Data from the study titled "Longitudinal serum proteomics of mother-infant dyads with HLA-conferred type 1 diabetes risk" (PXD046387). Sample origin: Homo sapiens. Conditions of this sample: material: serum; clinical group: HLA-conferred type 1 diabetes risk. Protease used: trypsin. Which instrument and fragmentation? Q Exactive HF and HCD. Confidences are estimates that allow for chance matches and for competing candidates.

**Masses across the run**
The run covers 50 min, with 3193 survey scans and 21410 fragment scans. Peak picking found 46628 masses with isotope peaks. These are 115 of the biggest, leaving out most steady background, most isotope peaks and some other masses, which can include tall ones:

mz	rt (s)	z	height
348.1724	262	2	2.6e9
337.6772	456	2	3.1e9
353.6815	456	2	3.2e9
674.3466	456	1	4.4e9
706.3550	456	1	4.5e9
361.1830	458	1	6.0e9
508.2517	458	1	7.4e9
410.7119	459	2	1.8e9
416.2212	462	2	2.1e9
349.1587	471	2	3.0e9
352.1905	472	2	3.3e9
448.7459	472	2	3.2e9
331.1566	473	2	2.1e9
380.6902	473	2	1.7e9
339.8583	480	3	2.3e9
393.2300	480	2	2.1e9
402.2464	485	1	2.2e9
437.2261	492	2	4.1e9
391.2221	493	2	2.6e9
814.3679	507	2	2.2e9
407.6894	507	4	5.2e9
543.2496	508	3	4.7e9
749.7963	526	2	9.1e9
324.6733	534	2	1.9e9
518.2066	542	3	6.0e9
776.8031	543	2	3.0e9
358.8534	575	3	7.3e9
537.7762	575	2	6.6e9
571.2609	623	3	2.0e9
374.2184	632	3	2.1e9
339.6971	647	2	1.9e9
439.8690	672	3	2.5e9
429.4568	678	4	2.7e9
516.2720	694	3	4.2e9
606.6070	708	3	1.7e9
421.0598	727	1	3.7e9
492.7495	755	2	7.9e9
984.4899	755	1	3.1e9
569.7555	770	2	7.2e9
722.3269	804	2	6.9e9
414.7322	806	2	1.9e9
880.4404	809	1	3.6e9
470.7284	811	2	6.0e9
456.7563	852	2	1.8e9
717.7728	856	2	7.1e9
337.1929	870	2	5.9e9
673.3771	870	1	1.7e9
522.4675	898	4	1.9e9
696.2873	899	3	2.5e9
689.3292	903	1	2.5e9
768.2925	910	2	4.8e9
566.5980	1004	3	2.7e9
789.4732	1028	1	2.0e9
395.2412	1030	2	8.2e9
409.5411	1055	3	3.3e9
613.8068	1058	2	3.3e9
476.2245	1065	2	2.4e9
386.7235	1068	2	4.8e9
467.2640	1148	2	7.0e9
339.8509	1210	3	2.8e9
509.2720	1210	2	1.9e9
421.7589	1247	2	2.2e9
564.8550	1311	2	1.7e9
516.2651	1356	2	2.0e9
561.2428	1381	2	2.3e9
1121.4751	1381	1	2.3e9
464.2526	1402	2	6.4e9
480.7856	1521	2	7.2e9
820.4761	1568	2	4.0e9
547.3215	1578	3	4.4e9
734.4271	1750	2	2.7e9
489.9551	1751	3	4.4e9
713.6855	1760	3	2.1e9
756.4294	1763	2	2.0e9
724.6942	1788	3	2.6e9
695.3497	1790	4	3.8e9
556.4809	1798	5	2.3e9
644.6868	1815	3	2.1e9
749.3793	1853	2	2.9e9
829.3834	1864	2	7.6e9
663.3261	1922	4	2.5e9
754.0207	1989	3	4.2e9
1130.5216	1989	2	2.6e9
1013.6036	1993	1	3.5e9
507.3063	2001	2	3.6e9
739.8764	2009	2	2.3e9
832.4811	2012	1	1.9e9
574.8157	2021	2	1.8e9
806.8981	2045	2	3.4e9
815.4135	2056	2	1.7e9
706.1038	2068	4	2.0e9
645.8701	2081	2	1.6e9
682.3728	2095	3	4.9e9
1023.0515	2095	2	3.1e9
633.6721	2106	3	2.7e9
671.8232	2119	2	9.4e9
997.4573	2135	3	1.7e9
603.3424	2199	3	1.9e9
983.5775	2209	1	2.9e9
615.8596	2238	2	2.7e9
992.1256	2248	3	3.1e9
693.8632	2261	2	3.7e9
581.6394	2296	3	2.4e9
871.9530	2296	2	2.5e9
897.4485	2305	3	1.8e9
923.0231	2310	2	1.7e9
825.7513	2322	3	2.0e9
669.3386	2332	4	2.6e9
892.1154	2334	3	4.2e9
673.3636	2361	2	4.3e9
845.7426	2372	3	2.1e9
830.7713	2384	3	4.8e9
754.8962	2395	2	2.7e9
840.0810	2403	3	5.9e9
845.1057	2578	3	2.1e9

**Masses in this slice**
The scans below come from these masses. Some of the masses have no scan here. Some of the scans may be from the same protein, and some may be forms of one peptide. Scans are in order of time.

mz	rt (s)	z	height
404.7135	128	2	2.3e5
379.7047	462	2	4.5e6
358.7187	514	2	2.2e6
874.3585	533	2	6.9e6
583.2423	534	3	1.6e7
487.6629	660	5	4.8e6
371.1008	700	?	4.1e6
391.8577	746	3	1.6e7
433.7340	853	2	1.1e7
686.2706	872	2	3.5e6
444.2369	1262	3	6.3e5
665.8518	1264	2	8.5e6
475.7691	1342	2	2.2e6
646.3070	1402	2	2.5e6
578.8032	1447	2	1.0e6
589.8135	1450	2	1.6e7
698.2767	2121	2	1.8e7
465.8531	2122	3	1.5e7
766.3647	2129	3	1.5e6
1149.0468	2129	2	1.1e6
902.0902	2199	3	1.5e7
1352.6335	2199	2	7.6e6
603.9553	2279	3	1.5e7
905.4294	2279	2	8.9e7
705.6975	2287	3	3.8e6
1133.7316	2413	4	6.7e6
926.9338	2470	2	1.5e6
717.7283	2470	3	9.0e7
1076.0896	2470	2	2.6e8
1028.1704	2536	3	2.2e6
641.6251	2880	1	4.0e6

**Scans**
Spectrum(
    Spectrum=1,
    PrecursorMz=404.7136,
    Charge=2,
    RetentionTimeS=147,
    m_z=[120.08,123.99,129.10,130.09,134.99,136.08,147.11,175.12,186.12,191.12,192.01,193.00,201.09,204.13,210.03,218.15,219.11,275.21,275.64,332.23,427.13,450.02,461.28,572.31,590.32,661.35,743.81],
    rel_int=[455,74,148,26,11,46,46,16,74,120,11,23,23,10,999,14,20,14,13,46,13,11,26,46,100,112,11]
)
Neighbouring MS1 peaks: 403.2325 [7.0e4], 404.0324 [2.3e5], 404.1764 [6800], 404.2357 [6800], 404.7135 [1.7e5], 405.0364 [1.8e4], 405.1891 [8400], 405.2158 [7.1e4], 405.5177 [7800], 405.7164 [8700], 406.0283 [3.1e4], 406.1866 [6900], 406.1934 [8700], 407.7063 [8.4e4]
Candidate sequences:
1. FAEEGKK (0.99)
Source protein: Albumin (ALB, P02768)
Peak annotations: imm F = 120.08, y1-H2O = 129.10, y1-NH3 = 130.09, y1 = 147.11, internal-GK = 186.12, a2 = 191.12, internal-AE = 201.09, b2 = 219.11, y2 = 275.21, y3 = 332.23, y4 = 461.28, y5-H2O = 572.31, y5 = 590.32, y6 = 661.35

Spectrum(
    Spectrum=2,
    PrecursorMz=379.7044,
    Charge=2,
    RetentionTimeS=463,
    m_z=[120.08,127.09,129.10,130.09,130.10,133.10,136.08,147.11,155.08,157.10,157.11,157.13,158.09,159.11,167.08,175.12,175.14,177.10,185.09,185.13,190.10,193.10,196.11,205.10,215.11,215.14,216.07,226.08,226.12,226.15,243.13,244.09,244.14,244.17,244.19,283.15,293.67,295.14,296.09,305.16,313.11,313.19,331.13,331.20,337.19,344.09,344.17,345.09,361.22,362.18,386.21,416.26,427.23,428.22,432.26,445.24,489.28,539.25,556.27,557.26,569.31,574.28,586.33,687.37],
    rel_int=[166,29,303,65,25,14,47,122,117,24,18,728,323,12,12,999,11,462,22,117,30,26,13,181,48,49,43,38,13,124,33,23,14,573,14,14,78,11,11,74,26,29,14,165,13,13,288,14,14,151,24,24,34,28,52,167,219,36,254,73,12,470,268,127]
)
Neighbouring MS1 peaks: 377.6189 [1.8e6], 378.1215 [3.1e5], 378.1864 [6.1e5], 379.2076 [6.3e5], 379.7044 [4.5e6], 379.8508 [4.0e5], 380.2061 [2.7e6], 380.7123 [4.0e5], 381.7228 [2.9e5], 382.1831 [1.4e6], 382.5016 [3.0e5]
Candidate sequences:
1. ALENSPK (0.98)
Source protein: Proteoglycan 4 (PRG4, Q92954)
Peak annotations: y1-H2O = 129.10, y1-NH3 = 130.09, y1 = 147.11, a2 = 157.13, b2 = 185.13, y2-H2O = 226.15, y2 = 244.17, y3-H2O = 313.19, y3 = 331.20, y4-H2O = 427.23, b4 = 428.22, y4 = 445.24, y5-H2O = 556.27, y5-NH3 = 557.26, y5 = 574.28, y6 = 687.37

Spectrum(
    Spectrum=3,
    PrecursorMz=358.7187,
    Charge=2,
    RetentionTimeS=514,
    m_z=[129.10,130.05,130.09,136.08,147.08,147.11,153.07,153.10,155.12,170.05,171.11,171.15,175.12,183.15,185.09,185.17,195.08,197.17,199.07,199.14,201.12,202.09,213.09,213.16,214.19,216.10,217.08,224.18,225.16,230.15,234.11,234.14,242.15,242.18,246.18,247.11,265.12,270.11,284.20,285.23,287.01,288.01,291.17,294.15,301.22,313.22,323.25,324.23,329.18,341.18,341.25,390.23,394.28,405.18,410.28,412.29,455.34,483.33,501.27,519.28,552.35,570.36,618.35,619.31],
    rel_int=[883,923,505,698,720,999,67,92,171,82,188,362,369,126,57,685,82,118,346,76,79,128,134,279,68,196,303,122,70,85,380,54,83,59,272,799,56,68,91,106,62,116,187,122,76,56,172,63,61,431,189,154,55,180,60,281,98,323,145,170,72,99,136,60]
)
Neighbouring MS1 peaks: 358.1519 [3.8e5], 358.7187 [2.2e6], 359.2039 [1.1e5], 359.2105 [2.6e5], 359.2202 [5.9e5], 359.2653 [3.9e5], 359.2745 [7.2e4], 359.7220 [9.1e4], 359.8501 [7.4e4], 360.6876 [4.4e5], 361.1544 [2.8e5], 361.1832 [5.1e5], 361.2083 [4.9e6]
Candidate sequences:
1. KLVAASQ (0.98)
Source protein: Albumin (ALB, P02768)
Peak annotations: y1-NH3 = 130.05, y1 = 147.08, a2 = 214.19, y2-H2O = 216.10, y2-NH3 = 217.08, b2-H2O = 224.18, b2-NH3 = 225.16, y2 = 234.11, internal-VAA = 242.15, b2 = 242.18, internal-LVA = 284.20, b3-H2O = 323.25, b3-NH3 = 324.23, internal-VAAS = 329.18, b3 = 341.25, b4-H2O = 394.28, b4 = 412.29, a5 = 455.34, b5 = 483.33, b6-H2O = 552.35, b6 = 570.36

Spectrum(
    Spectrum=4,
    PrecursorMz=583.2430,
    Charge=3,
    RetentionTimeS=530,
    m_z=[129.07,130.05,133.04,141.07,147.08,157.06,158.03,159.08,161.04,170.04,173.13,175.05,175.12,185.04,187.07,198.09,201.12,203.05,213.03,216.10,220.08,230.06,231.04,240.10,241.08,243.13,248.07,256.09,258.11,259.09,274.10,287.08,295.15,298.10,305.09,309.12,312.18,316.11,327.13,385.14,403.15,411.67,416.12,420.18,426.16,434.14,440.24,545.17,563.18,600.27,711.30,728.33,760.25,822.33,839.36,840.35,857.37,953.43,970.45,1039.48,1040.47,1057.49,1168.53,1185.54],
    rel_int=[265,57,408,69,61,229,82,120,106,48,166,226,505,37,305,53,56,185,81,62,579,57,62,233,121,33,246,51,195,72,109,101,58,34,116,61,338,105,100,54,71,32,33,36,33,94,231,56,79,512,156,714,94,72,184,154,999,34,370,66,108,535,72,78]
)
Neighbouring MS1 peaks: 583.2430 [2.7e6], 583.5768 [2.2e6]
Candidate sequences:
1. C(cam)SGEEQSLEQC(cam)QHR (0.99)
Source protein: CD5 antigen-like (CD5L, O43866)
Peak annotations: a1 = 133.04, internal-GE-CO = 159.08, internal-SL-CO = 173.13, y1 = 175.12, internal-GE = 187.07, internal-QS-H2O = 198.09, internal-SL = 201.12, internal-QS = 216.10, a2 = 220.08, b2-H2O = 230.06, internal-EQ-H2O = 240.10, internal-EE-H2O = 241.08, internal-LE = 243.13, b2 = 248.07, internal-SGE-H2O = 256.09, internal-EQ = 258.11, internal-EE = 259.09, internal-SGE = 274.10, b3-H2O = 287.08, y2-NH3 = 295.15, internal-GEE-H2O = 298.10, b3 = 305.09, y2 = 312.18, internal-GEE = 316.11, internal-SGEE = 403.15, b4-H2O = 416.12, y6-H2O(2+) = 420.18, b4 = 434.14, y3 = 440.24, b5-H2O = 545.17, b5 = 563.18, y4 = 600.27, y5-NH3 = 711.30, y5 = 728.33, b7-H2O = 760.25, y6-H2O = 839.36, y6-NH3 = 840.35, y6 = 857.37, y7-NH3 = 953.43, y7 = 970.45, y8-H2O = 1039.48, y8 = 1057.49, y9-NH3 = 1168.53, y9 = 1185.54

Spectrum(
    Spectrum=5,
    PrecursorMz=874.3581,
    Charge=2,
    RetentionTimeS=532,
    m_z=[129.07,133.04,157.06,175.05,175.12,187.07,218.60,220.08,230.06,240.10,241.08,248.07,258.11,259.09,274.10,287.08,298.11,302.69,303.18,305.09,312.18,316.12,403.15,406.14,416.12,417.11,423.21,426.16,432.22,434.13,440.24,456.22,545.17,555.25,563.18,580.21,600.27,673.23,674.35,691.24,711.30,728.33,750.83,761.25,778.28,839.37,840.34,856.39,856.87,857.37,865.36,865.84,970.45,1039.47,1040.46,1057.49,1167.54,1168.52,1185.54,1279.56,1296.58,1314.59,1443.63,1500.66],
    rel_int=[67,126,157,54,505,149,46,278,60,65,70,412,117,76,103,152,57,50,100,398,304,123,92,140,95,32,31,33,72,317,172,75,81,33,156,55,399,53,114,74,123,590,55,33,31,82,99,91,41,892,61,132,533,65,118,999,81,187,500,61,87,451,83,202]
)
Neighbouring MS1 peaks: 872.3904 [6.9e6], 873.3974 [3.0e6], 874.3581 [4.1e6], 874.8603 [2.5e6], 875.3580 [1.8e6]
Same neutral mass as scan 4, at another charge and at about the same time. Recurring here: scan 4's y2, y3, y4, y5, y6, y7, y8 and y9.
Candidate sequences:
1. C(cam)SGEEQSLEQC(cam)QHR (0.99)
Source protein: CD5 antigen-like (CD5L, O43866)
Peak annotations: a1 = 133.04, y1 = 175.12, internal-GE = 187.07, a2 = 220.08, b2-H2O = 230.06, internal-EQ-H2O = 240.10, internal-EE-H2O = 241.08, b2 = 248.07, internal-EQ = 258.11, internal-EE = 259.09, internal-SGE = 274.10, b3-H2O = 287.08, internal-GEE-H2O = 298.11, b3 = 305.09, y2 = 312.18, internal-GEE = 316.12, internal-SGEE = 403.15, a4 = 406.14, b4-H2O = 416.12, y3-NH3 = 423.21, b4 = 434.13, y3 = 440.24, b5-H2O = 545.17, b5 = 563.18, y4 = 600.27, b6-H2O = 673.23, b6 = 691.24, y5-NH3 = 711.30, y5 = 728.33, y12(2+) = 750.83, y6-H2O = 839.37, y6-NH3 = 840.34, y6 = 857.37, parent-H2O(2+) = 865.36, parent-NH3(2+) = 865.84, y7 = 970.45, y8-NH3 = 1040.46, y8 = 1057.49, y9-H2O = 1167.54, y9-NH3 = 1168.52, y9 = 1185.54, y10-H2O = 1296.58, y10 = 1314.59, y11 = 1443.63, y12 = 1500.66

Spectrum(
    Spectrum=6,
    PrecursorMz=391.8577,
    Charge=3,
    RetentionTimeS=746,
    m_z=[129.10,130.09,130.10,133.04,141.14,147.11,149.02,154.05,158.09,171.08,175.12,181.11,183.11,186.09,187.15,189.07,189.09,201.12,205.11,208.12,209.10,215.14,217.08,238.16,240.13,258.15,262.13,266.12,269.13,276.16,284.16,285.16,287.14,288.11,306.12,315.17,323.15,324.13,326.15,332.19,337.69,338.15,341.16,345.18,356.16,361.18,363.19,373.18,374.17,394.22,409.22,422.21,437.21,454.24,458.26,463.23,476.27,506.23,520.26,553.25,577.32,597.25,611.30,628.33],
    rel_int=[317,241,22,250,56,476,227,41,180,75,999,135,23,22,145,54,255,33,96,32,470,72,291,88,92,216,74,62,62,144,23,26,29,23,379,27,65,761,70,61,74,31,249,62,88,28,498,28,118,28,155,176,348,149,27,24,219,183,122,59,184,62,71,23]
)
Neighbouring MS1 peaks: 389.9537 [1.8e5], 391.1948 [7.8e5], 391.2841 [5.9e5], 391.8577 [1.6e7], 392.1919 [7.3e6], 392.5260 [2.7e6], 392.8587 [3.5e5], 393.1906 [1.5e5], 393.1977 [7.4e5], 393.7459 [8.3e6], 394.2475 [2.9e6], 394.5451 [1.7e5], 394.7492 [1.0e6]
Candidate sequences:
1. HADIC(cam)TLSEK (0.99)
Source protein: Albumin (ALB, P02768)
Peak annotations: y1-H2O = 129.10, y1-NH3 = 130.09, imm C(cam) = 133.04, y1 = 147.11, a2 = 181.11, internal-LS-H2O = 183.11, internal-TL-CO = 187.15, internal-SE-CO = 189.09, internal-LS = 201.12, b2 = 209.10, internal-TL = 215.14, internal-SE = 217.08, y2-H2O = 258.15, y2 = 276.16, b3-H2O = 306.12, b3 = 324.13, y3-H2O = 345.18, y3 = 363.19, a4 = 409.22, b4 = 437.21, y4-H2O = 458.26, y4 = 476.27, y5 = 577.32, b5 = 597.25

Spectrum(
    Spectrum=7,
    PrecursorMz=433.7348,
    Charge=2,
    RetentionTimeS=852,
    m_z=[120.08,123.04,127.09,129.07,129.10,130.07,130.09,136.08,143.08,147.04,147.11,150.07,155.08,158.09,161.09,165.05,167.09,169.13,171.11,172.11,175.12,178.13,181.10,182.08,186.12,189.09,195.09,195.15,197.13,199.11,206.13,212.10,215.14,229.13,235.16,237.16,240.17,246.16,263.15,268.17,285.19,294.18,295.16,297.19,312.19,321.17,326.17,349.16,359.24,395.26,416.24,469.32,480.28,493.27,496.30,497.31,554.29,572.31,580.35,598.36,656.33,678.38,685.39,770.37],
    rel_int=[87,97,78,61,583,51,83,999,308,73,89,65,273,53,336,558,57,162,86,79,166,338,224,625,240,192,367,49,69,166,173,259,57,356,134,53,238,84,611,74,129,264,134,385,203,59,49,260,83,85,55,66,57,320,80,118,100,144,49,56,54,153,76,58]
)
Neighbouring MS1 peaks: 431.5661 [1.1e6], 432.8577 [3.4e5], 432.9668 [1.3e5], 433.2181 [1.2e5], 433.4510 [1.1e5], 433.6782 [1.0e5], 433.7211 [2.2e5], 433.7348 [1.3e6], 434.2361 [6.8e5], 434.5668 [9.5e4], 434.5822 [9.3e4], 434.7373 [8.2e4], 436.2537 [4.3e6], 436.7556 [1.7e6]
Candidate sequences:
1. STGKPTLY (0.90)
Source protein: Immunoglobulin mu heavy chain (P0DOX6)
Peak annotations: imm Y = 136.08, a2 = 161.09, y1 = 182.08, b2 = 189.09, internal-PTL-H2O = 294.18, y2 = 295.16, internal-PTL = 312.19, y4 = 493.27, b6-H2O = 554.29, b6 = 572.31, y6 = 678.38, b7 = 685.39

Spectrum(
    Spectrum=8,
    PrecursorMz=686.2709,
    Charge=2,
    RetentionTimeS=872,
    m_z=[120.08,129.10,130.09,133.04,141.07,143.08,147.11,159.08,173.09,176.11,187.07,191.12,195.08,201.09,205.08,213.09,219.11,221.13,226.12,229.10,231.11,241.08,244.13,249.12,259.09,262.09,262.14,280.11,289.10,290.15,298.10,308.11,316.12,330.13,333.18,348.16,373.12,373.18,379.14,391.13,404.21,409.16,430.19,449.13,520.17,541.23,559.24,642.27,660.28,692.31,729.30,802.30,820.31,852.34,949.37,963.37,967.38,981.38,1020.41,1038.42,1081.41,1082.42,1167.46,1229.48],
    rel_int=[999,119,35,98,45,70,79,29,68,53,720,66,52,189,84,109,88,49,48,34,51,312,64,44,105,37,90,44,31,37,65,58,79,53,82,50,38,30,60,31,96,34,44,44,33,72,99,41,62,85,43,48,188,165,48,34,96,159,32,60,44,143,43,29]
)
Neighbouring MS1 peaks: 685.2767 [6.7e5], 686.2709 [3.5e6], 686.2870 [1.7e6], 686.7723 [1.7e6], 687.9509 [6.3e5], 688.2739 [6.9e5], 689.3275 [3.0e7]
Candidate sequences:
1. ADDKETC(cam)FAEEG (0.99)
Source protein: Albumin (ALB, P02768)
Peak annotations: imm F = 120.08, imm C(cam) = 133.04, a2 = 159.08, internal-AE-CO = 173.09, b2 = 187.07, internal-FA-CO = 191.12, internal-AE = 201.09, y2 = 205.08, internal-FA = 219.11, internal-EE-H2O = 241.08, internal-DK = 244.13, internal-EE = 259.09, internal-TC(cam) = 262.09, internal-C(cam)F-CO = 280.11, internal-C(cam)F = 308.11, y3-H2O = 316.12, internal-AEE = 330.13, internal-FAE = 348.16, internal-ETC(cam)-H2O = 373.12, internal-C(cam)FA = 379.14, internal-ETC(cam) = 391.13, internal-TC(cam)F = 409.16, b4 = 430.19, b5-H2O = 541.23, b5 = 559.24, b6-H2O = 642.27, b6 = 660.28, b7-H2O = 802.30, b7 = 820.31, b8-H2O = 949.37, b8 = 967.38, b9-H2O = 1020.41, b9 = 1038.42, b10 = 1167.46

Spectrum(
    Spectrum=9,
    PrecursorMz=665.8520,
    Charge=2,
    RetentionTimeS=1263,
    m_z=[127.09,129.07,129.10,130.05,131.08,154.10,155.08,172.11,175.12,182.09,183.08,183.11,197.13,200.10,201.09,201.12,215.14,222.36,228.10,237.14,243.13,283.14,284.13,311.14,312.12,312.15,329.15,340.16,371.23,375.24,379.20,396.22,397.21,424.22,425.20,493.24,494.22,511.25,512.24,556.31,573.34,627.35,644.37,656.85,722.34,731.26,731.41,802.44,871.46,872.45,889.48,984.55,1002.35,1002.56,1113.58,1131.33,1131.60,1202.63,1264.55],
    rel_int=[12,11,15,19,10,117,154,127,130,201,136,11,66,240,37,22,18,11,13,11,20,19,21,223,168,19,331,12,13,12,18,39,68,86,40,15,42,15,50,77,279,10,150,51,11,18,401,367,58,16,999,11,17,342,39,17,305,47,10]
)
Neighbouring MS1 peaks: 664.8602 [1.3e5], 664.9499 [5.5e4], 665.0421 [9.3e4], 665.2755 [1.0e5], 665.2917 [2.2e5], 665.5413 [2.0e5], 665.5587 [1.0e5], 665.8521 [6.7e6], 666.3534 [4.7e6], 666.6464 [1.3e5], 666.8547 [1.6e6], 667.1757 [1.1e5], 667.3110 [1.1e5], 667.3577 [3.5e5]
Candidate sequences:
1. QAEISASAPTSLR (0.99)
Source protein: Sex hormone-binding globulin (SHBG, P04278)
Peak annotations: a2 = 172.11, y1 = 175.12, b2-H2O = 182.09, b2-NH3 = 183.08, internal-IS-H2O = 183.11, b2 = 200.10, internal-AE = 201.09, internal-IS = 201.12, internal-EI-CO = 215.14, internal-EI = 243.13, b3-H2O = 311.14, b3-NH3 = 312.12, b3 = 329.15, y3 = 375.24, b4-H2O = 424.22, b4-NH3 = 425.20, b5-H2O = 511.25, b5-NH3 = 512.24, y5-NH3 = 556.31, y5 = 573.34, y6-NH3 = 627.35, y6 = 644.37, parent-H2O(2+) = 656.85, y7 = 731.41, y8 = 802.44, y9-H2O = 871.46, y9-NH3 = 872.45, y9 = 889.48, y10-H2O = 984.55, y10 = 1002.56, y11-H2O = 1113.58, y11 = 1131.60, y12 = 1202.63

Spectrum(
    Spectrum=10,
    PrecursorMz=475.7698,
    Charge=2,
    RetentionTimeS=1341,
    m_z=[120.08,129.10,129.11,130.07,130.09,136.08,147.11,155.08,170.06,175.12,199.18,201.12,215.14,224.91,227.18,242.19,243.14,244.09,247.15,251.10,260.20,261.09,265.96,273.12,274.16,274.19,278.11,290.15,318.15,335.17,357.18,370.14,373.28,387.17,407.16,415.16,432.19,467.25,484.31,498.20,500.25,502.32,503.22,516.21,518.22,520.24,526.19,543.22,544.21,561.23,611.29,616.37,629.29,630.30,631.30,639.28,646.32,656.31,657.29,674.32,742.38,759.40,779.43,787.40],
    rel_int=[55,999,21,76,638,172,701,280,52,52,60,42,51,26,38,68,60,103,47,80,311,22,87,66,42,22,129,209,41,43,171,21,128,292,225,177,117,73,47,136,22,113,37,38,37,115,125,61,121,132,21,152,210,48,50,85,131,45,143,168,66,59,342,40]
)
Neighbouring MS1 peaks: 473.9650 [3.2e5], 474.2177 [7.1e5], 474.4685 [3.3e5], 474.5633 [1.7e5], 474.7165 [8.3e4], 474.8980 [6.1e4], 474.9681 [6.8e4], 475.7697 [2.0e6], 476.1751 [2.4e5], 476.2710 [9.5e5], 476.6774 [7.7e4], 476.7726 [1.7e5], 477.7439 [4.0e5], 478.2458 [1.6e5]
Candidate sequences:
1. (carb)-KYNELLK (0.90)
Source protein: Clusterin (CLU, P10909)
Peak annotations: y1-H2O = 129.10, y1-NH3 = 130.09, imm Y = 136.08, y1 = 147.11, y2-H2O = 242.19, y2 = 260.20, b2-NH3 = 318.15, b2 = 335.17, internal-NEL = 357.18, y3 = 373.28, internal-YNE = 407.16, b3-NH3 = 432.19, parent-NH3(2+) = 467.25, y4-H2O = 484.31, y4 = 502.32, internal-YNEL = 520.24, b4-NH3 = 561.23, y5 = 616.37, b5-NH3 = 674.32, y6 = 779.43, b6-NH3 = 787.40

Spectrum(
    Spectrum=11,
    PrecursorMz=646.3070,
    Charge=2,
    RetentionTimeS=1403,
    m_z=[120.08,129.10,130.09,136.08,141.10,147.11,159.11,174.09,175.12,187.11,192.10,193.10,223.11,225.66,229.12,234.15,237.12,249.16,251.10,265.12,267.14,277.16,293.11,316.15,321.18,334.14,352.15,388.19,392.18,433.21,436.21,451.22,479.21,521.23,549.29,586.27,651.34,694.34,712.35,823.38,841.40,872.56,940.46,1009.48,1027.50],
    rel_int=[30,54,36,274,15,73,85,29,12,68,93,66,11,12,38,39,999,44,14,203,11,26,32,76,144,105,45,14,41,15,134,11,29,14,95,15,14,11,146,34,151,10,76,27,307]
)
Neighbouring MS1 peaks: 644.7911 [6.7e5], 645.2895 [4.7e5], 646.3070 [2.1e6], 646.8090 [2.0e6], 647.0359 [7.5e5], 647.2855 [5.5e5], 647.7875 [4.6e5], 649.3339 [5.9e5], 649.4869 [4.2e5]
Candidate sequences:
1. TYSVEYLDSSK (0.99)
Source protein: Phosphatidylcholine-sterol acyltransferase (LCAT, P04180)
Peak annotations: y1-H2O = 129.10, y1-NH3 = 130.09, imm Y = 136.08, y1 = 147.11, internal-SV-CO = 159.11, internal-SV = 187.11, internal-YS-CO = 223.11, internal-VE = 229.12, y2 = 234.15, a2 = 237.12, internal-YL-CO = 249.16, internal-YS = 251.10, b2 = 265.12, internal-YL = 277.16, internal-EY = 293.11, internal-SVE = 316.15, y3 = 321.18, b3-H2O = 334.14, b3 = 352.15, internal-VEY = 392.18, b4-H2O = 433.21, y4 = 436.21, b4 = 451.22, internal-YSVE = 479.21, internal-EYLD = 521.23, y5 = 549.29, y6-H2O = 694.34, y6 = 712.35, y7-H2O = 823.38, y7 = 841.40, y8 = 940.46, y9-H2O = 1009.48, y9 = 1027.50

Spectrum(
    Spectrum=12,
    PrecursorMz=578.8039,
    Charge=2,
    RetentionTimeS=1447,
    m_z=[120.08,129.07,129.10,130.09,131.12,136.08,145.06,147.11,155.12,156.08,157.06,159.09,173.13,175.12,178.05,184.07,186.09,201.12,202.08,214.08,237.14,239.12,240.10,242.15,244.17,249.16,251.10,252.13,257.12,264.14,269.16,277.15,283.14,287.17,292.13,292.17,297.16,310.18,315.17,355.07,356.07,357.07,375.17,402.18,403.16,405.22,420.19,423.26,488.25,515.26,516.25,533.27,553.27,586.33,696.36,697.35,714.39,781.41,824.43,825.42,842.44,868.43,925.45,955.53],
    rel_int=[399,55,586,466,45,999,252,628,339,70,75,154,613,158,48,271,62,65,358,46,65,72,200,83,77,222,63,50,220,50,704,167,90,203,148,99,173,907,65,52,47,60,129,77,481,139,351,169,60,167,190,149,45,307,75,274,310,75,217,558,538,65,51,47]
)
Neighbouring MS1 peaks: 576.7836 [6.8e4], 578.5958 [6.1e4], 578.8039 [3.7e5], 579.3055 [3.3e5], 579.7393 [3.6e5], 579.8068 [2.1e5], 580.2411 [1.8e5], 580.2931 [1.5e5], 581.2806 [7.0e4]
Candidate sequences:
1. GGSIQQYIYK (0.99)
Source protein: Proteoglycan 4 (PRG4, Q92954)
Peak annotations: y1-H2O = 129.10, y1-NH3 = 130.09, imm Y = 136.08, internal-GS = 145.06, y1 = 147.11, internal-SI-CO = 173.13, b3-H2O = 184.07, internal-SI = 201.12, b3 = 202.08, internal-IQ = 242.15, internal-YI-CO = 249.16, internal-QQ = 257.12, internal-QY-CO = 264.14, internal-YI = 277.15, a4 = 287.17, internal-QY = 292.13, y2-H2O = 292.17, b4-H2O = 297.16, y2 = 310.18, b4 = 315.17, internal-QYI = 405.22, internal-QQY = 420.19, y3 = 423.26, internal-IQQY = 533.27, b6-H2O = 553.27, y4 = 586.33, y5 = 714.39, y6-NH3 = 825.42, y6 = 842.44, y7 = 955.53

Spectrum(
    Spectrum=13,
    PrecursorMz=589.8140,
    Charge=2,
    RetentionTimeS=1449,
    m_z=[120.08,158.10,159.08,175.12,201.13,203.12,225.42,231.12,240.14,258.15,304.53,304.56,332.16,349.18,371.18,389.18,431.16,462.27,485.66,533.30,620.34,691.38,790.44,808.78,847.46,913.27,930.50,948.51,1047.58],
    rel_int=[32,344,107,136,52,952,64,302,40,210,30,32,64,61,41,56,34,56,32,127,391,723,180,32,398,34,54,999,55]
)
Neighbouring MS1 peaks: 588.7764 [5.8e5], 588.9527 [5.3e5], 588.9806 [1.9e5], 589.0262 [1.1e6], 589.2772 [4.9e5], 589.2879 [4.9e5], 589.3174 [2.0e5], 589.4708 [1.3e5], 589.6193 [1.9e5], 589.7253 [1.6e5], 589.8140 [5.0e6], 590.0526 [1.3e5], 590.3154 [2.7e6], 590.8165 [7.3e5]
Candidate sequences:
1. MVTGVASALSSR (0.99)
Source protein: Hemoglobin subunit gamma-2 (HBG2, P69892) (or a close relative)
Peak annotations: internal-TG = 159.08, y1 = 175.12, internal-VT = 201.13, a2 = 203.12, b2 = 231.12, internal-VTG-H2O = 240.14, internal-VTG = 258.15, b3 = 332.16, y3 = 349.18, b4-H2O = 371.18, b4 = 389.18, y4 = 462.27, y5 = 533.30, y6 = 620.34, y7 = 691.38, y8 = 790.44, y9 = 847.46, y10-H2O = 930.50, y10 = 948.51, y11 = 1047.58

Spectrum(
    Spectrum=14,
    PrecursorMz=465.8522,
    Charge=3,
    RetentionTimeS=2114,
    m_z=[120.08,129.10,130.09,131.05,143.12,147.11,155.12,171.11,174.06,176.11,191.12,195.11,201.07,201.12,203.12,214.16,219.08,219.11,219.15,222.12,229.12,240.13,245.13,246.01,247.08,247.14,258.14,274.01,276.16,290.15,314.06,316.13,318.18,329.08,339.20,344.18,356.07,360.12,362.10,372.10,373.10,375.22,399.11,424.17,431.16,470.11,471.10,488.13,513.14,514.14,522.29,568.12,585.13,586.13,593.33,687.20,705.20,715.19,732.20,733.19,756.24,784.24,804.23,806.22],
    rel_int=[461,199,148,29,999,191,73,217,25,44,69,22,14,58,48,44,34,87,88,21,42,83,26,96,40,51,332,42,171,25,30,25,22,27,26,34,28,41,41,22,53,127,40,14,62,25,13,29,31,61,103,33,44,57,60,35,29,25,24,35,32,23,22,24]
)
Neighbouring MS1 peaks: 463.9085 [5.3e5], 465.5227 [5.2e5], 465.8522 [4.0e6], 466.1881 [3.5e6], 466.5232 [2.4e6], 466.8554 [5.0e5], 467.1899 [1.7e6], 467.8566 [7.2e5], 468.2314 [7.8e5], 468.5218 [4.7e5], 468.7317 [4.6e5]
Candidate sequences:
1. AVMDDFAAFVEK, carrying an iron(III) ion in place of three protons (+52.911 Da) at an undetermined site (0.90)
Source protein: Albumin (ALB, P02768)
Peak annotations: imm F = 120.08, y1-H2O = 129.10, y1-NH3 = 130.09, a2 = 143.12, y1 = 147.11, b2 = 171.11, internal-FA-CO = 191.12, internal-VE-CO = 201.12, internal-FA = 219.11, internal-FV-CO = 219.15, internal-VE = 229.12, internal-FV = 247.14, y2-H2O = 258.14, y2 = 276.16, internal-FAA = 290.15, internal-AFV = 318.18, y3 = 375.22, y4 = 522.29, y5 = 593.33

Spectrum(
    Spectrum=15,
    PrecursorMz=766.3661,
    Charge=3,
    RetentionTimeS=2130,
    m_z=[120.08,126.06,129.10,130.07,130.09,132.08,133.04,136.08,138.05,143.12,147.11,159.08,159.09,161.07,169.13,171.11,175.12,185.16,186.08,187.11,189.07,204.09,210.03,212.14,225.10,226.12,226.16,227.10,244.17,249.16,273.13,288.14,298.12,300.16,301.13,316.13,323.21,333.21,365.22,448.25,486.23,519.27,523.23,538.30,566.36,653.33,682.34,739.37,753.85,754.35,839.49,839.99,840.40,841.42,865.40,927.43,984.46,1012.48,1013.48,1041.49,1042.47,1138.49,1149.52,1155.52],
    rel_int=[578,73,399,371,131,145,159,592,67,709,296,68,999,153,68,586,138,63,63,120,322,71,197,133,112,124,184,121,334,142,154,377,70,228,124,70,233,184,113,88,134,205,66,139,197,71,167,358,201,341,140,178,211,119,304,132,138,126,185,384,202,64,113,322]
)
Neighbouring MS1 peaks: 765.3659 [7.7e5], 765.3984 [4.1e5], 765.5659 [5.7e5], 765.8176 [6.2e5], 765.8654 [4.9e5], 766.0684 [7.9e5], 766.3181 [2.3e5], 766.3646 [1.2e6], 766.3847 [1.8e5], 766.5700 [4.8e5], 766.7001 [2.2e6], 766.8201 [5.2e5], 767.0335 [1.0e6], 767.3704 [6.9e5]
Candidate sequences:
1. GLEWVSGINWNGGSTGYADSVK (0.99)
Source protein: Immunoglobulin heavy variable 3-20 (IGHV3-20, A0A0C4DH32)
Peak annotations: y1-H2O = 129.10, y1-NH3 = 130.09, imm Y = 136.08, a2 = 143.12, y1 = 147.11, internal-TG = 159.08, imm W = 159.09, b2 = 171.11, internal-VS = 187.11, internal-NW-CO = 273.13, internal-EW-CO = 288.14, internal-EW-H2O = 298.12, b3 = 300.16, internal-NW = 301.13, internal-EW = 316.13, y3 = 333.21, y4 = 448.25, b4 = 486.23, y5 = 519.27, y6 = 682.34, y7 = 739.37, y8 = 840.40, y9 = 927.43, y10 = 984.46, y11 = 1041.49, y12-NH3 = 1138.49, y12 = 1155.52

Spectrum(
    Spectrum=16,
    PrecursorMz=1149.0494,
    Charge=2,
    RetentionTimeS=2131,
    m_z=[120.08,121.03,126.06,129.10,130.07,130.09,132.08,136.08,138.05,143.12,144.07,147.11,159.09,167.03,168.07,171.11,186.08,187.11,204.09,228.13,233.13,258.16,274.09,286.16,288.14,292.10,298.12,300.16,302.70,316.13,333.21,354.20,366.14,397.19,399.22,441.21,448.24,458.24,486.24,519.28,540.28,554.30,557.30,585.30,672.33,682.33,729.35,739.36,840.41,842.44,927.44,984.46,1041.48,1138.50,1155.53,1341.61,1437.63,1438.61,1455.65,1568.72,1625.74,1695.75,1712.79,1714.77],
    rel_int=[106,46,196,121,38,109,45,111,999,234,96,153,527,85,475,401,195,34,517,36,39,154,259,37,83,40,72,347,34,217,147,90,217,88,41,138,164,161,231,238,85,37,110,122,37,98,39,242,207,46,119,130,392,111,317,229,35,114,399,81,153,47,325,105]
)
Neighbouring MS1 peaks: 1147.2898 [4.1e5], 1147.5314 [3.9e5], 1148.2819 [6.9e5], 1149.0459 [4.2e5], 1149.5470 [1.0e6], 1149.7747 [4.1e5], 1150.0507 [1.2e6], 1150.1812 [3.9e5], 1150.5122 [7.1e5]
Same neutral mass as scan 15, at another charge and at about the same time. Shared peaks include scan 15's y5, y6, y7, y8, y9, y10, y11 and y12.
Candidate sequences:
1. GLEWVSGINWNGGSTGYADSVK (0.99)
Source protein: Immunoglobulin heavy variable 3-20 (IGHV3-20, A0A0C4DH32)
Peak annotations: y1-H2O = 129.10, y1-NH3 = 130.09, imm Y = 136.08, a2 = 143.12, y1 = 147.11, imm W = 159.09, b2 = 171.11, internal-VS = 187.11, internal-IN = 228.13, internal-WV = 286.16, internal-EW-CO = 288.14, internal-EW-H2O = 298.12, b3 = 300.16, internal-EW = 316.13, y3 = 333.21, y4 = 448.24, a4 = 458.24, b4 = 486.24, y5 = 519.28, a5 = 557.30, b5 = 585.30, b6 = 672.33, y6 = 682.33, b7 = 729.35, y7 = 739.36, y8 = 840.41, b8 = 842.44, y9 = 927.44, y10 = 984.46, y11 = 1041.48, y12-NH3 = 1138.50, y12 = 1155.53, y13 = 1341.61, y14-H2O = 1437.63, y14-NH3 = 1438.61, y14 = 1455.65, y15 = 1568.72, y16 = 1625.74, y17-NH3 = 1695.75, y17 = 1712.79

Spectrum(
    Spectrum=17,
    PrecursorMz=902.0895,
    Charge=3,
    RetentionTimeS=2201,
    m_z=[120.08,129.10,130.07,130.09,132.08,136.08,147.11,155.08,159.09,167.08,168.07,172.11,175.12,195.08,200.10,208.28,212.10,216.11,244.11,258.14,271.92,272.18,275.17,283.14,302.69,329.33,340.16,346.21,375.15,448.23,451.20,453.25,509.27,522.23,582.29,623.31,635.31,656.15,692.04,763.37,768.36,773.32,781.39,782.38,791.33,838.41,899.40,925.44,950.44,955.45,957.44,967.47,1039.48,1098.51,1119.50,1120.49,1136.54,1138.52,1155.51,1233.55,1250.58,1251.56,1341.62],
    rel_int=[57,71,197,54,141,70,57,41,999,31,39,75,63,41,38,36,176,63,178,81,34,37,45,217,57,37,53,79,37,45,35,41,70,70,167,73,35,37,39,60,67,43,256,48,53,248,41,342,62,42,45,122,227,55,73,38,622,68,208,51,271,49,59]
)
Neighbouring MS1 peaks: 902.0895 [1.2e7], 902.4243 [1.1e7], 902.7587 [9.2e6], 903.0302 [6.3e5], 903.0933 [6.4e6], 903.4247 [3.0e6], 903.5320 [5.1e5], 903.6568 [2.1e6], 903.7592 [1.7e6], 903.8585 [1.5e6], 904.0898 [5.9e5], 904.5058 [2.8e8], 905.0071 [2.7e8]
Candidate sequences:
1. QAPGQGLEWMGWINPNSGGTNYAQK (0.99)
Source protein: Immunoglobulin heavy variable 1-2 (IGHV1-2, P23083)
Peak annotations: y1-H2O = 129.10, y1-NH3 = 130.09, imm Y = 136.08, y1 = 147.11, internal-PG = 155.08, imm W = 159.09, a2 = 172.11, b2 = 200.10, internal-NP = 212.10, internal-GW-CO = 216.11, internal-GW = 244.11, y2-NH3 = 258.14, y2 = 275.17, internal-PGQ = 283.14, internal-PGQG = 340.16, y3 = 346.21, internal-WMG = 375.15, internal-PGQGL = 453.25, y4 = 509.27, b6-NH3 = 522.23, internal-PGQGLE = 582.29, y5 = 623.31, b7-NH3 = 635.31, b8-H2O = 763.37, b8 = 781.39, y8 = 838.41, y9 = 925.44, b9-NH3 = 950.44, b9 = 967.47, y10 = 1039.48, b10 = 1098.51, y11-NH3 = 1119.50, y11 = 1136.54, b11-NH3 = 1138.52, y12-NH3 = 1233.55, y12 = 1250.58, b12 = 1341.62

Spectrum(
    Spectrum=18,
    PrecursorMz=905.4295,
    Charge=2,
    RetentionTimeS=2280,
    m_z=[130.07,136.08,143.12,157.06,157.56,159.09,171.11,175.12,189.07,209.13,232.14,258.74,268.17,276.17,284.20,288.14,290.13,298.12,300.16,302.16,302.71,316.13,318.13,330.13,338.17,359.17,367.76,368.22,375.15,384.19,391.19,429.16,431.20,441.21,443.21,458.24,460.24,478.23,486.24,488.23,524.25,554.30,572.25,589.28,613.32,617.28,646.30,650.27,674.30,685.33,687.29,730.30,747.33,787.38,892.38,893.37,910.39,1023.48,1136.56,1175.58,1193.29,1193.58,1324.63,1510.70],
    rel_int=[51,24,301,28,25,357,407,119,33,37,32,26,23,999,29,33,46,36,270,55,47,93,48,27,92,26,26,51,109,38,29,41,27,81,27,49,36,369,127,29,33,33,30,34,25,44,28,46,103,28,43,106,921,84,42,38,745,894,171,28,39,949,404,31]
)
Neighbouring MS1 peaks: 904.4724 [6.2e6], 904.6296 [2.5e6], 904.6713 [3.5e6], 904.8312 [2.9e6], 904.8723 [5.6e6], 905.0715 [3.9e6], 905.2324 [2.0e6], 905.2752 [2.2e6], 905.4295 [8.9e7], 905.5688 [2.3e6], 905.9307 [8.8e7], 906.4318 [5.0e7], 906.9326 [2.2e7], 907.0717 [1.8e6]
Candidate sequences:
1. GLEWMGIIYPGDSDTR (0.99)
Source protein: Immunoglobulin heavy variable 5-51 (IGHV5-51, A0A0C4DH38)
Peak annotations: imm Y = 136.08, a2 = 143.12, imm W = 159.09, b2 = 171.11, y1 = 175.12, internal-MG = 189.07, y2 = 276.17, internal-GII = 284.20, internal-EW-CO = 288.14, internal-WM-CO = 290.13, internal-EW-H2O = 298.12, b3 = 300.16, internal-MGI = 302.16, internal-EW = 316.13, internal-WM = 318.13, internal-WMG = 375.15, y3 = 391.19, y4 = 478.23, b4 = 486.24, a5 = 589.28, b5 = 617.28, y6 = 650.27, b6 = 674.30, y7-NH3 = 730.30, y7 = 747.33, b7 = 787.38, y8-H2O = 892.38, y8-NH3 = 893.37, y8 = 910.39, y9 = 1023.48, y10 = 1136.56, y11-H2O = 1175.58, y11 = 1193.58, y12 = 1324.63, y13 = 1510.70

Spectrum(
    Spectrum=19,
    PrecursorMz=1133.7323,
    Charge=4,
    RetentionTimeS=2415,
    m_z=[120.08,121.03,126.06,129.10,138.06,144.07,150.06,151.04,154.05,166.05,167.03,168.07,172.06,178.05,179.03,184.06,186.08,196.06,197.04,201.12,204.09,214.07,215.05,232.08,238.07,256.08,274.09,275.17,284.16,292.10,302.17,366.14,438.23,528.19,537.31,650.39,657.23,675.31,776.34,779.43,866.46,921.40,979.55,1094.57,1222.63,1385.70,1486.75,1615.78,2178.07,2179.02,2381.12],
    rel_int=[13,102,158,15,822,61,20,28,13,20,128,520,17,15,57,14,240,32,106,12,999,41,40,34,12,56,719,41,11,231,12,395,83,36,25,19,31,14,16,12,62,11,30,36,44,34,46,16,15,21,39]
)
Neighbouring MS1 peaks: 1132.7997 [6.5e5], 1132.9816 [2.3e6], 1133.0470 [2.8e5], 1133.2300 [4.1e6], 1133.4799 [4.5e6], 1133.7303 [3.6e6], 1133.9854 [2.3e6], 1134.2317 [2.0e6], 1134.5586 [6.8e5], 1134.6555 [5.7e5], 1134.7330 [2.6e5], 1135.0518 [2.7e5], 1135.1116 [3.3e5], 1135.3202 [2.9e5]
Candidate sequences: unidentified

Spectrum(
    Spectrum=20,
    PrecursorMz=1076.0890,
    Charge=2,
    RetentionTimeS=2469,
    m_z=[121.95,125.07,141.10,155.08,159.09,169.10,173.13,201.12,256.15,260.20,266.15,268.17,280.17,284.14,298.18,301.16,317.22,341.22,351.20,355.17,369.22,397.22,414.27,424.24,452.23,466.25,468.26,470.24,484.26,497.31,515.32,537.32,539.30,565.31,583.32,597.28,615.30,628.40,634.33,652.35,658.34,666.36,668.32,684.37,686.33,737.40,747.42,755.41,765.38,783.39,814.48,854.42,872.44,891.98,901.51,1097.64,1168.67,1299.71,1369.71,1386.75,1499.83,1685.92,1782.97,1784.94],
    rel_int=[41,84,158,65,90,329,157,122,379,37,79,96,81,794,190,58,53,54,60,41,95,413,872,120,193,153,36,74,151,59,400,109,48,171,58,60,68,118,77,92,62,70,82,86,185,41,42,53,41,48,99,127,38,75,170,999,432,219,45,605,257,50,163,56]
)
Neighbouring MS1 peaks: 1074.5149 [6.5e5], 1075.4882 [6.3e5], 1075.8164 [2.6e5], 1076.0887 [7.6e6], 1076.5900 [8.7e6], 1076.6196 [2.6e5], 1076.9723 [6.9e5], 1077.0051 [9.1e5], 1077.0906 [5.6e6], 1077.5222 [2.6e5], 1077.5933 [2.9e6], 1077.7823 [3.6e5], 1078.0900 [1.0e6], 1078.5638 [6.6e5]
Candidate sequences:
1. SLPAPWLSMAPVSWITPGLK (0.99)
Source protein: Alpha-1B-glycoprotein (A1BG, P04217)
Peak annotations: internal-PA-CO = 141.10, internal-PG = 155.08, imm W = 159.09, internal-PA = 169.10, a2 = 173.13, b2 = 201.12, internal-PW-CO = 256.15, y2 = 260.20, internal-PAP = 266.15, internal-APV = 268.17, b3-H2O = 280.17, internal-PW = 284.14, b3 = 298.18, y3 = 317.22, b4-H2O = 351.20, internal-APW = 355.17, internal-PWL = 397.22, y4 = 414.27, internal-PAPW = 452.23, internal-APWL = 468.26, internal-PVSW = 470.24, y5-H2O = 497.31, y5 = 515.32, internal-PAPWL = 565.31, internal-PVSWI = 583.32, internal-PWLSM = 615.30, y6 = 628.40, b6-H2O = 634.33, b6 = 652.35, internal-PVSWIT = 684.37, internal-PWLSMA = 686.33, b7-H2O = 747.42, y7 = 814.48, y16(2+) = 891.98, y8 = 901.51, y10 = 1097.64, y11 = 1168.67, y12 = 1299.71, y13-NH3 = 1369.71, y13 = 1386.75, y14 = 1499.83, y15 = 1685.92, y16 = 1782.97

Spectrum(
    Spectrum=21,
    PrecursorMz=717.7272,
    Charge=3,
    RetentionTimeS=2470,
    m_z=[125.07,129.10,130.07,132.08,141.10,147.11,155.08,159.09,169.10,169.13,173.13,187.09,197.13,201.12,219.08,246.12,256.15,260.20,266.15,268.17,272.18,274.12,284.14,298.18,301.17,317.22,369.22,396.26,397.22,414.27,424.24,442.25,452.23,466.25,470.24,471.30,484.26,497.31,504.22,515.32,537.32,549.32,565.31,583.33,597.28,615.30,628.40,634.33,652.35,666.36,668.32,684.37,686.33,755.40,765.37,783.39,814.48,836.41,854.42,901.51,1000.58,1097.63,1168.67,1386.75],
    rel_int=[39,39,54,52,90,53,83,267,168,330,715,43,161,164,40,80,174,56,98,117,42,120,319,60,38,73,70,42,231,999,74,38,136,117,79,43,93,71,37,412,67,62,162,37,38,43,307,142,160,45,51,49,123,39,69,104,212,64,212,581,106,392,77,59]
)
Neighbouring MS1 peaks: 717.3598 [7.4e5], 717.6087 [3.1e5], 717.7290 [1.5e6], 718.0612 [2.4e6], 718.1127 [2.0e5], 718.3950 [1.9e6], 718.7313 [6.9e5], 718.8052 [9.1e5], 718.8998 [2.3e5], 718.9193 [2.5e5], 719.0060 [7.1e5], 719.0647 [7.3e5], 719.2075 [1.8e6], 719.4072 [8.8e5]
The same neutral mass as scan 20, at another charge and at about the same time. The peaks in common include scan 20's y4, y5, y6, y7, y8, y10, y11 and y13.
Candidate sequences:
1. SLPAPWLSMAPVSWITPGLK (0.99)
Source protein: Alpha-1B-glycoprotein (A1BG, P04217)
Peak annotations: y1-H2O = 129.10, internal-PA-CO = 141.10, y1 = 147.11, internal-PG = 155.08, imm W = 159.09, internal-PA = 169.10, internal-PV-CO = 169.13, a2 = 173.13, internal-PV = 197.13, b2 = 201.12, internal-SM = 219.08, internal-SW-CO = 246.12, y2 = 260.20, internal-PAP = 266.15, internal-APV = 268.17, internal-SW = 274.12, b3 = 298.18, y3 = 317.22, b4 = 369.22, y4-H2O = 396.26, internal-PWL = 397.22, y4 = 414.27, internal-PAPW = 452.23, internal-PVSW = 470.24, y5-H2O = 497.31, y5 = 515.32, y10(2+) = 549.32, internal-PAPWL = 565.31, internal-PVSWI = 583.33, internal-PWLSM = 615.30, y6 = 628.40, b6-H2O = 634.33, b6 = 652.35, internal-PVSWIT = 684.37, internal-PWLSMA = 686.33, y7 = 814.48, y8 = 901.51, y9 = 1000.58, y10 = 1097.63, y11 = 1168.67, y13 = 1386.75

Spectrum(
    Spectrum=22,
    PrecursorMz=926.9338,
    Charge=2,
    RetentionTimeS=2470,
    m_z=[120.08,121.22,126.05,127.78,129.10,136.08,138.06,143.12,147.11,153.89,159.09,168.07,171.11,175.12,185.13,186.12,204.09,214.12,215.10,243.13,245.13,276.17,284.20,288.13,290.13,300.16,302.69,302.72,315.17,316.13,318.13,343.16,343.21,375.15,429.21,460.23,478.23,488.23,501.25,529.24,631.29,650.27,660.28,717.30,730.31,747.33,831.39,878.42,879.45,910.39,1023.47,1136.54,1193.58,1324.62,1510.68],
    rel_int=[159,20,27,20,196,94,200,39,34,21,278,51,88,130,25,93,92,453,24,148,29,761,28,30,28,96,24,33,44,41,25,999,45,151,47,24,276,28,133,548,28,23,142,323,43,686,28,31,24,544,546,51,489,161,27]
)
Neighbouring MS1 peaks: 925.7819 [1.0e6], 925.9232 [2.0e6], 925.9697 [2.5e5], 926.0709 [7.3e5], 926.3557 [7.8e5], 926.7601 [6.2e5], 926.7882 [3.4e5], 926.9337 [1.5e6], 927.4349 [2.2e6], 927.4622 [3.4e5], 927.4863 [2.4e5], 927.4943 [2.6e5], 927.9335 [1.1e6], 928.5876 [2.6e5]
Relative to scan 18, this peptide measures about 43.01 Da heavier. Shared peaks include that scan's y4, y6, y7, y8, y9, y11, y12 and y13. Moved by the same mass: that scan's b2 to 214.12, b3 to 343.16, b4 to 529.24, b5 to 660.28, b6 to 717.30.
Candidate sequences:
1. (carb)-GLEWMGIIYPGDSDTR (0.90)
Source protein: Immunoglobulin heavy variable 5-51 (IGHV5-51, A0A0C4DH38)
Peak annotations: imm Y = 136.08, internal-GI-CO = 143.12, imm W = 159.09, internal-GI = 171.11, y1 = 175.12, a2 = 186.12, b2 = 214.12, internal-LE = 243.13, y2 = 276.17, internal-GII = 284.20, internal-EW-CO = 288.13, internal-WM-CO = 290.13, a3 = 315.17, internal-EW = 316.13, internal-WM = 318.13, b3 = 343.16, internal-WMG = 375.15, internal-LEW = 429.21, y4 = 478.23, internal-WMGI = 488.23, a4 = 501.25, b4 = 529.24, y6 = 650.27, b5 = 660.28, b6 = 717.30, y7-NH3 = 730.31, y7 = 747.33, y8 = 910.39, y9 = 1023.47, y11 = 1193.58, y12 = 1324.62, y13 = 1510.68

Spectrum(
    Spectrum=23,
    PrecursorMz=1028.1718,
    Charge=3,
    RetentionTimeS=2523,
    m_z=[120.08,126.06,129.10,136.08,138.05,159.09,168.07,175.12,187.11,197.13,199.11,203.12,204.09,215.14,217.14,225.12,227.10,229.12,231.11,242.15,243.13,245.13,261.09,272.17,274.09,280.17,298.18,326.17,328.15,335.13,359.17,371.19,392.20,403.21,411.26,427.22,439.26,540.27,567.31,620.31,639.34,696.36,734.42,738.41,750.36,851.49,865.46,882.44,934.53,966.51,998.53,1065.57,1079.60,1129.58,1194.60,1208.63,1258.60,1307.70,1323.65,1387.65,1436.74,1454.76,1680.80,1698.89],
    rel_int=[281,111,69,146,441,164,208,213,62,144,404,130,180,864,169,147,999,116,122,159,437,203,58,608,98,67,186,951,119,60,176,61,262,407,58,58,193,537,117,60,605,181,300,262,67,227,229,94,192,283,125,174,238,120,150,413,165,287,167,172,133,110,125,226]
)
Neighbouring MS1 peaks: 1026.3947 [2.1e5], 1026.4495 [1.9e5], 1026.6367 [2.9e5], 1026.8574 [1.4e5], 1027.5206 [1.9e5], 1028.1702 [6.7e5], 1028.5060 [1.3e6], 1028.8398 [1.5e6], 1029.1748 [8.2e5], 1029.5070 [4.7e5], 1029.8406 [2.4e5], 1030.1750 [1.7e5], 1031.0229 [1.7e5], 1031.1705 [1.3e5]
Candidate sequences:
1. ELTPEVLQEWLDELEEMM(ox)LVVHMPR (0.95)
Source protein: Antithrombin-III (SERPINC1, P01008)
Peak annotations: imm W = 159.09, y1 = 175.12, internal-TP = 199.11, a2 = 215.14, b2-H2O = 225.12, internal-PE = 227.10, internal-EV = 229.12, internal-LQ = 242.15, b2 = 243.13, internal-EM = 261.09, y2 = 272.17, b3-H2O = 326.17, internal-TPE = 328.15, internal-LQE = 371.19, y3 = 403.21, internal-PEVL = 439.26, y4 = 540.27, internal-PEVLQ = 567.31, y5 = 639.34, internal-PEVLQE = 696.36, y6 = 738.41, y7 = 851.49, y8-CH4SO = 934.53, y8 = 998.53, y9-CH4SO = 1065.57, y9 = 1129.58, y10 = 1258.60, y11-CH4SO = 1323.65, y11 = 1387.65, y12-CH4SO = 1436.74, y14-CH4SO = 1680.80

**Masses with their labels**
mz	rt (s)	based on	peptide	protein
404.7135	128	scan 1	FAEEGKK	ALB
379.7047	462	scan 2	ALENSPK	PRG4
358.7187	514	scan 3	KLVAASQ	ALB
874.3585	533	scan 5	C(cam)SGEEQSLEQC(cam)QHR	CD5L
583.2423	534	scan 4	C(cam)SGEEQSLEQC(cam)QHR	CD5L
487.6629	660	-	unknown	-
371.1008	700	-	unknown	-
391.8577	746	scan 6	HADIC(cam)TLSEK	ALB
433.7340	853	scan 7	STGKPTLY	Immunoglobulin mu heavy chain (P0DOX6)
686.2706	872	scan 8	ADDKETC(cam)FAEEG	ALB
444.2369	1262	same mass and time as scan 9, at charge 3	QAEISASAPTSLR	SHBG
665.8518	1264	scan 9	QAEISASAPTSLR	SHBG
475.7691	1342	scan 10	(carb)-KYNELLK	CLU
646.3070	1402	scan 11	TYSVEYLDSSK	LCAT
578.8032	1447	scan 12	GGSIQQYIYK	PRG4
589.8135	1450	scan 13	MVTGVASALSSR	HBG2 (or a close relative)
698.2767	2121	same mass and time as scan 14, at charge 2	AVMDDFAAFVEK + an iron(III) ion in place of three protons (+52.911 Da) (site open)	ALB
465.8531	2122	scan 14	AVMDDFAAFVEK, carrying an iron(III) ion in place of three protons (+52.911 Da) at an undetermined site	ALB
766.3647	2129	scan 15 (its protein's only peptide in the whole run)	GLEWVSGINWNGGSTGYADSVK	IGHV3-20 (rests on one peptide)
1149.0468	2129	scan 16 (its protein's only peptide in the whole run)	GLEWVSGINWNGGSTGYADSVK	IGHV3-20 (rests on one peptide)
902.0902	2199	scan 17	QAPGQGLEWMGWINPNSGGTNYAQK	IGHV1-2
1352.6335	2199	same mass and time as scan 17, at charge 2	QAPGQGLEWMGWINPNSGGTNYAQK	IGHV1-2
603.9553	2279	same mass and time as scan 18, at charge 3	GLEWMGIIYPGDSDTR	IGHV5-51
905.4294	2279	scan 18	GLEWMGIIYPGDSDTR	IGHV5-51
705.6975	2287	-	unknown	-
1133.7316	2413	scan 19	unknown	-
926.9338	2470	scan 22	(carb)-GLEWMGIIYPGDSDTR	IGHV5-51
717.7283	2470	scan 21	SLPAPWLSMAPVSWITPGLK	A1BG
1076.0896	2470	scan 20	SLPAPWLSMAPVSWITPGLK	A1BG
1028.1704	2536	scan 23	ELTPEVLQEWLDELEEMM(ox)LVVHMPR	SERPINC1
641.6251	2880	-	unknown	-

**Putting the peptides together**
- Scans 1, 3, 6, 8 and 14: 5 peptides of Albumin (ALB, P02768). These scans cover residues 534-543, 570-581 and 585-604 of its 609 residues.
- Scans 2 and 12: 2 peptides of Proteoglycan 4 (PRG4, Q92954). These scans cover residues 888-894 and 1265-1274 of its 1404 residues.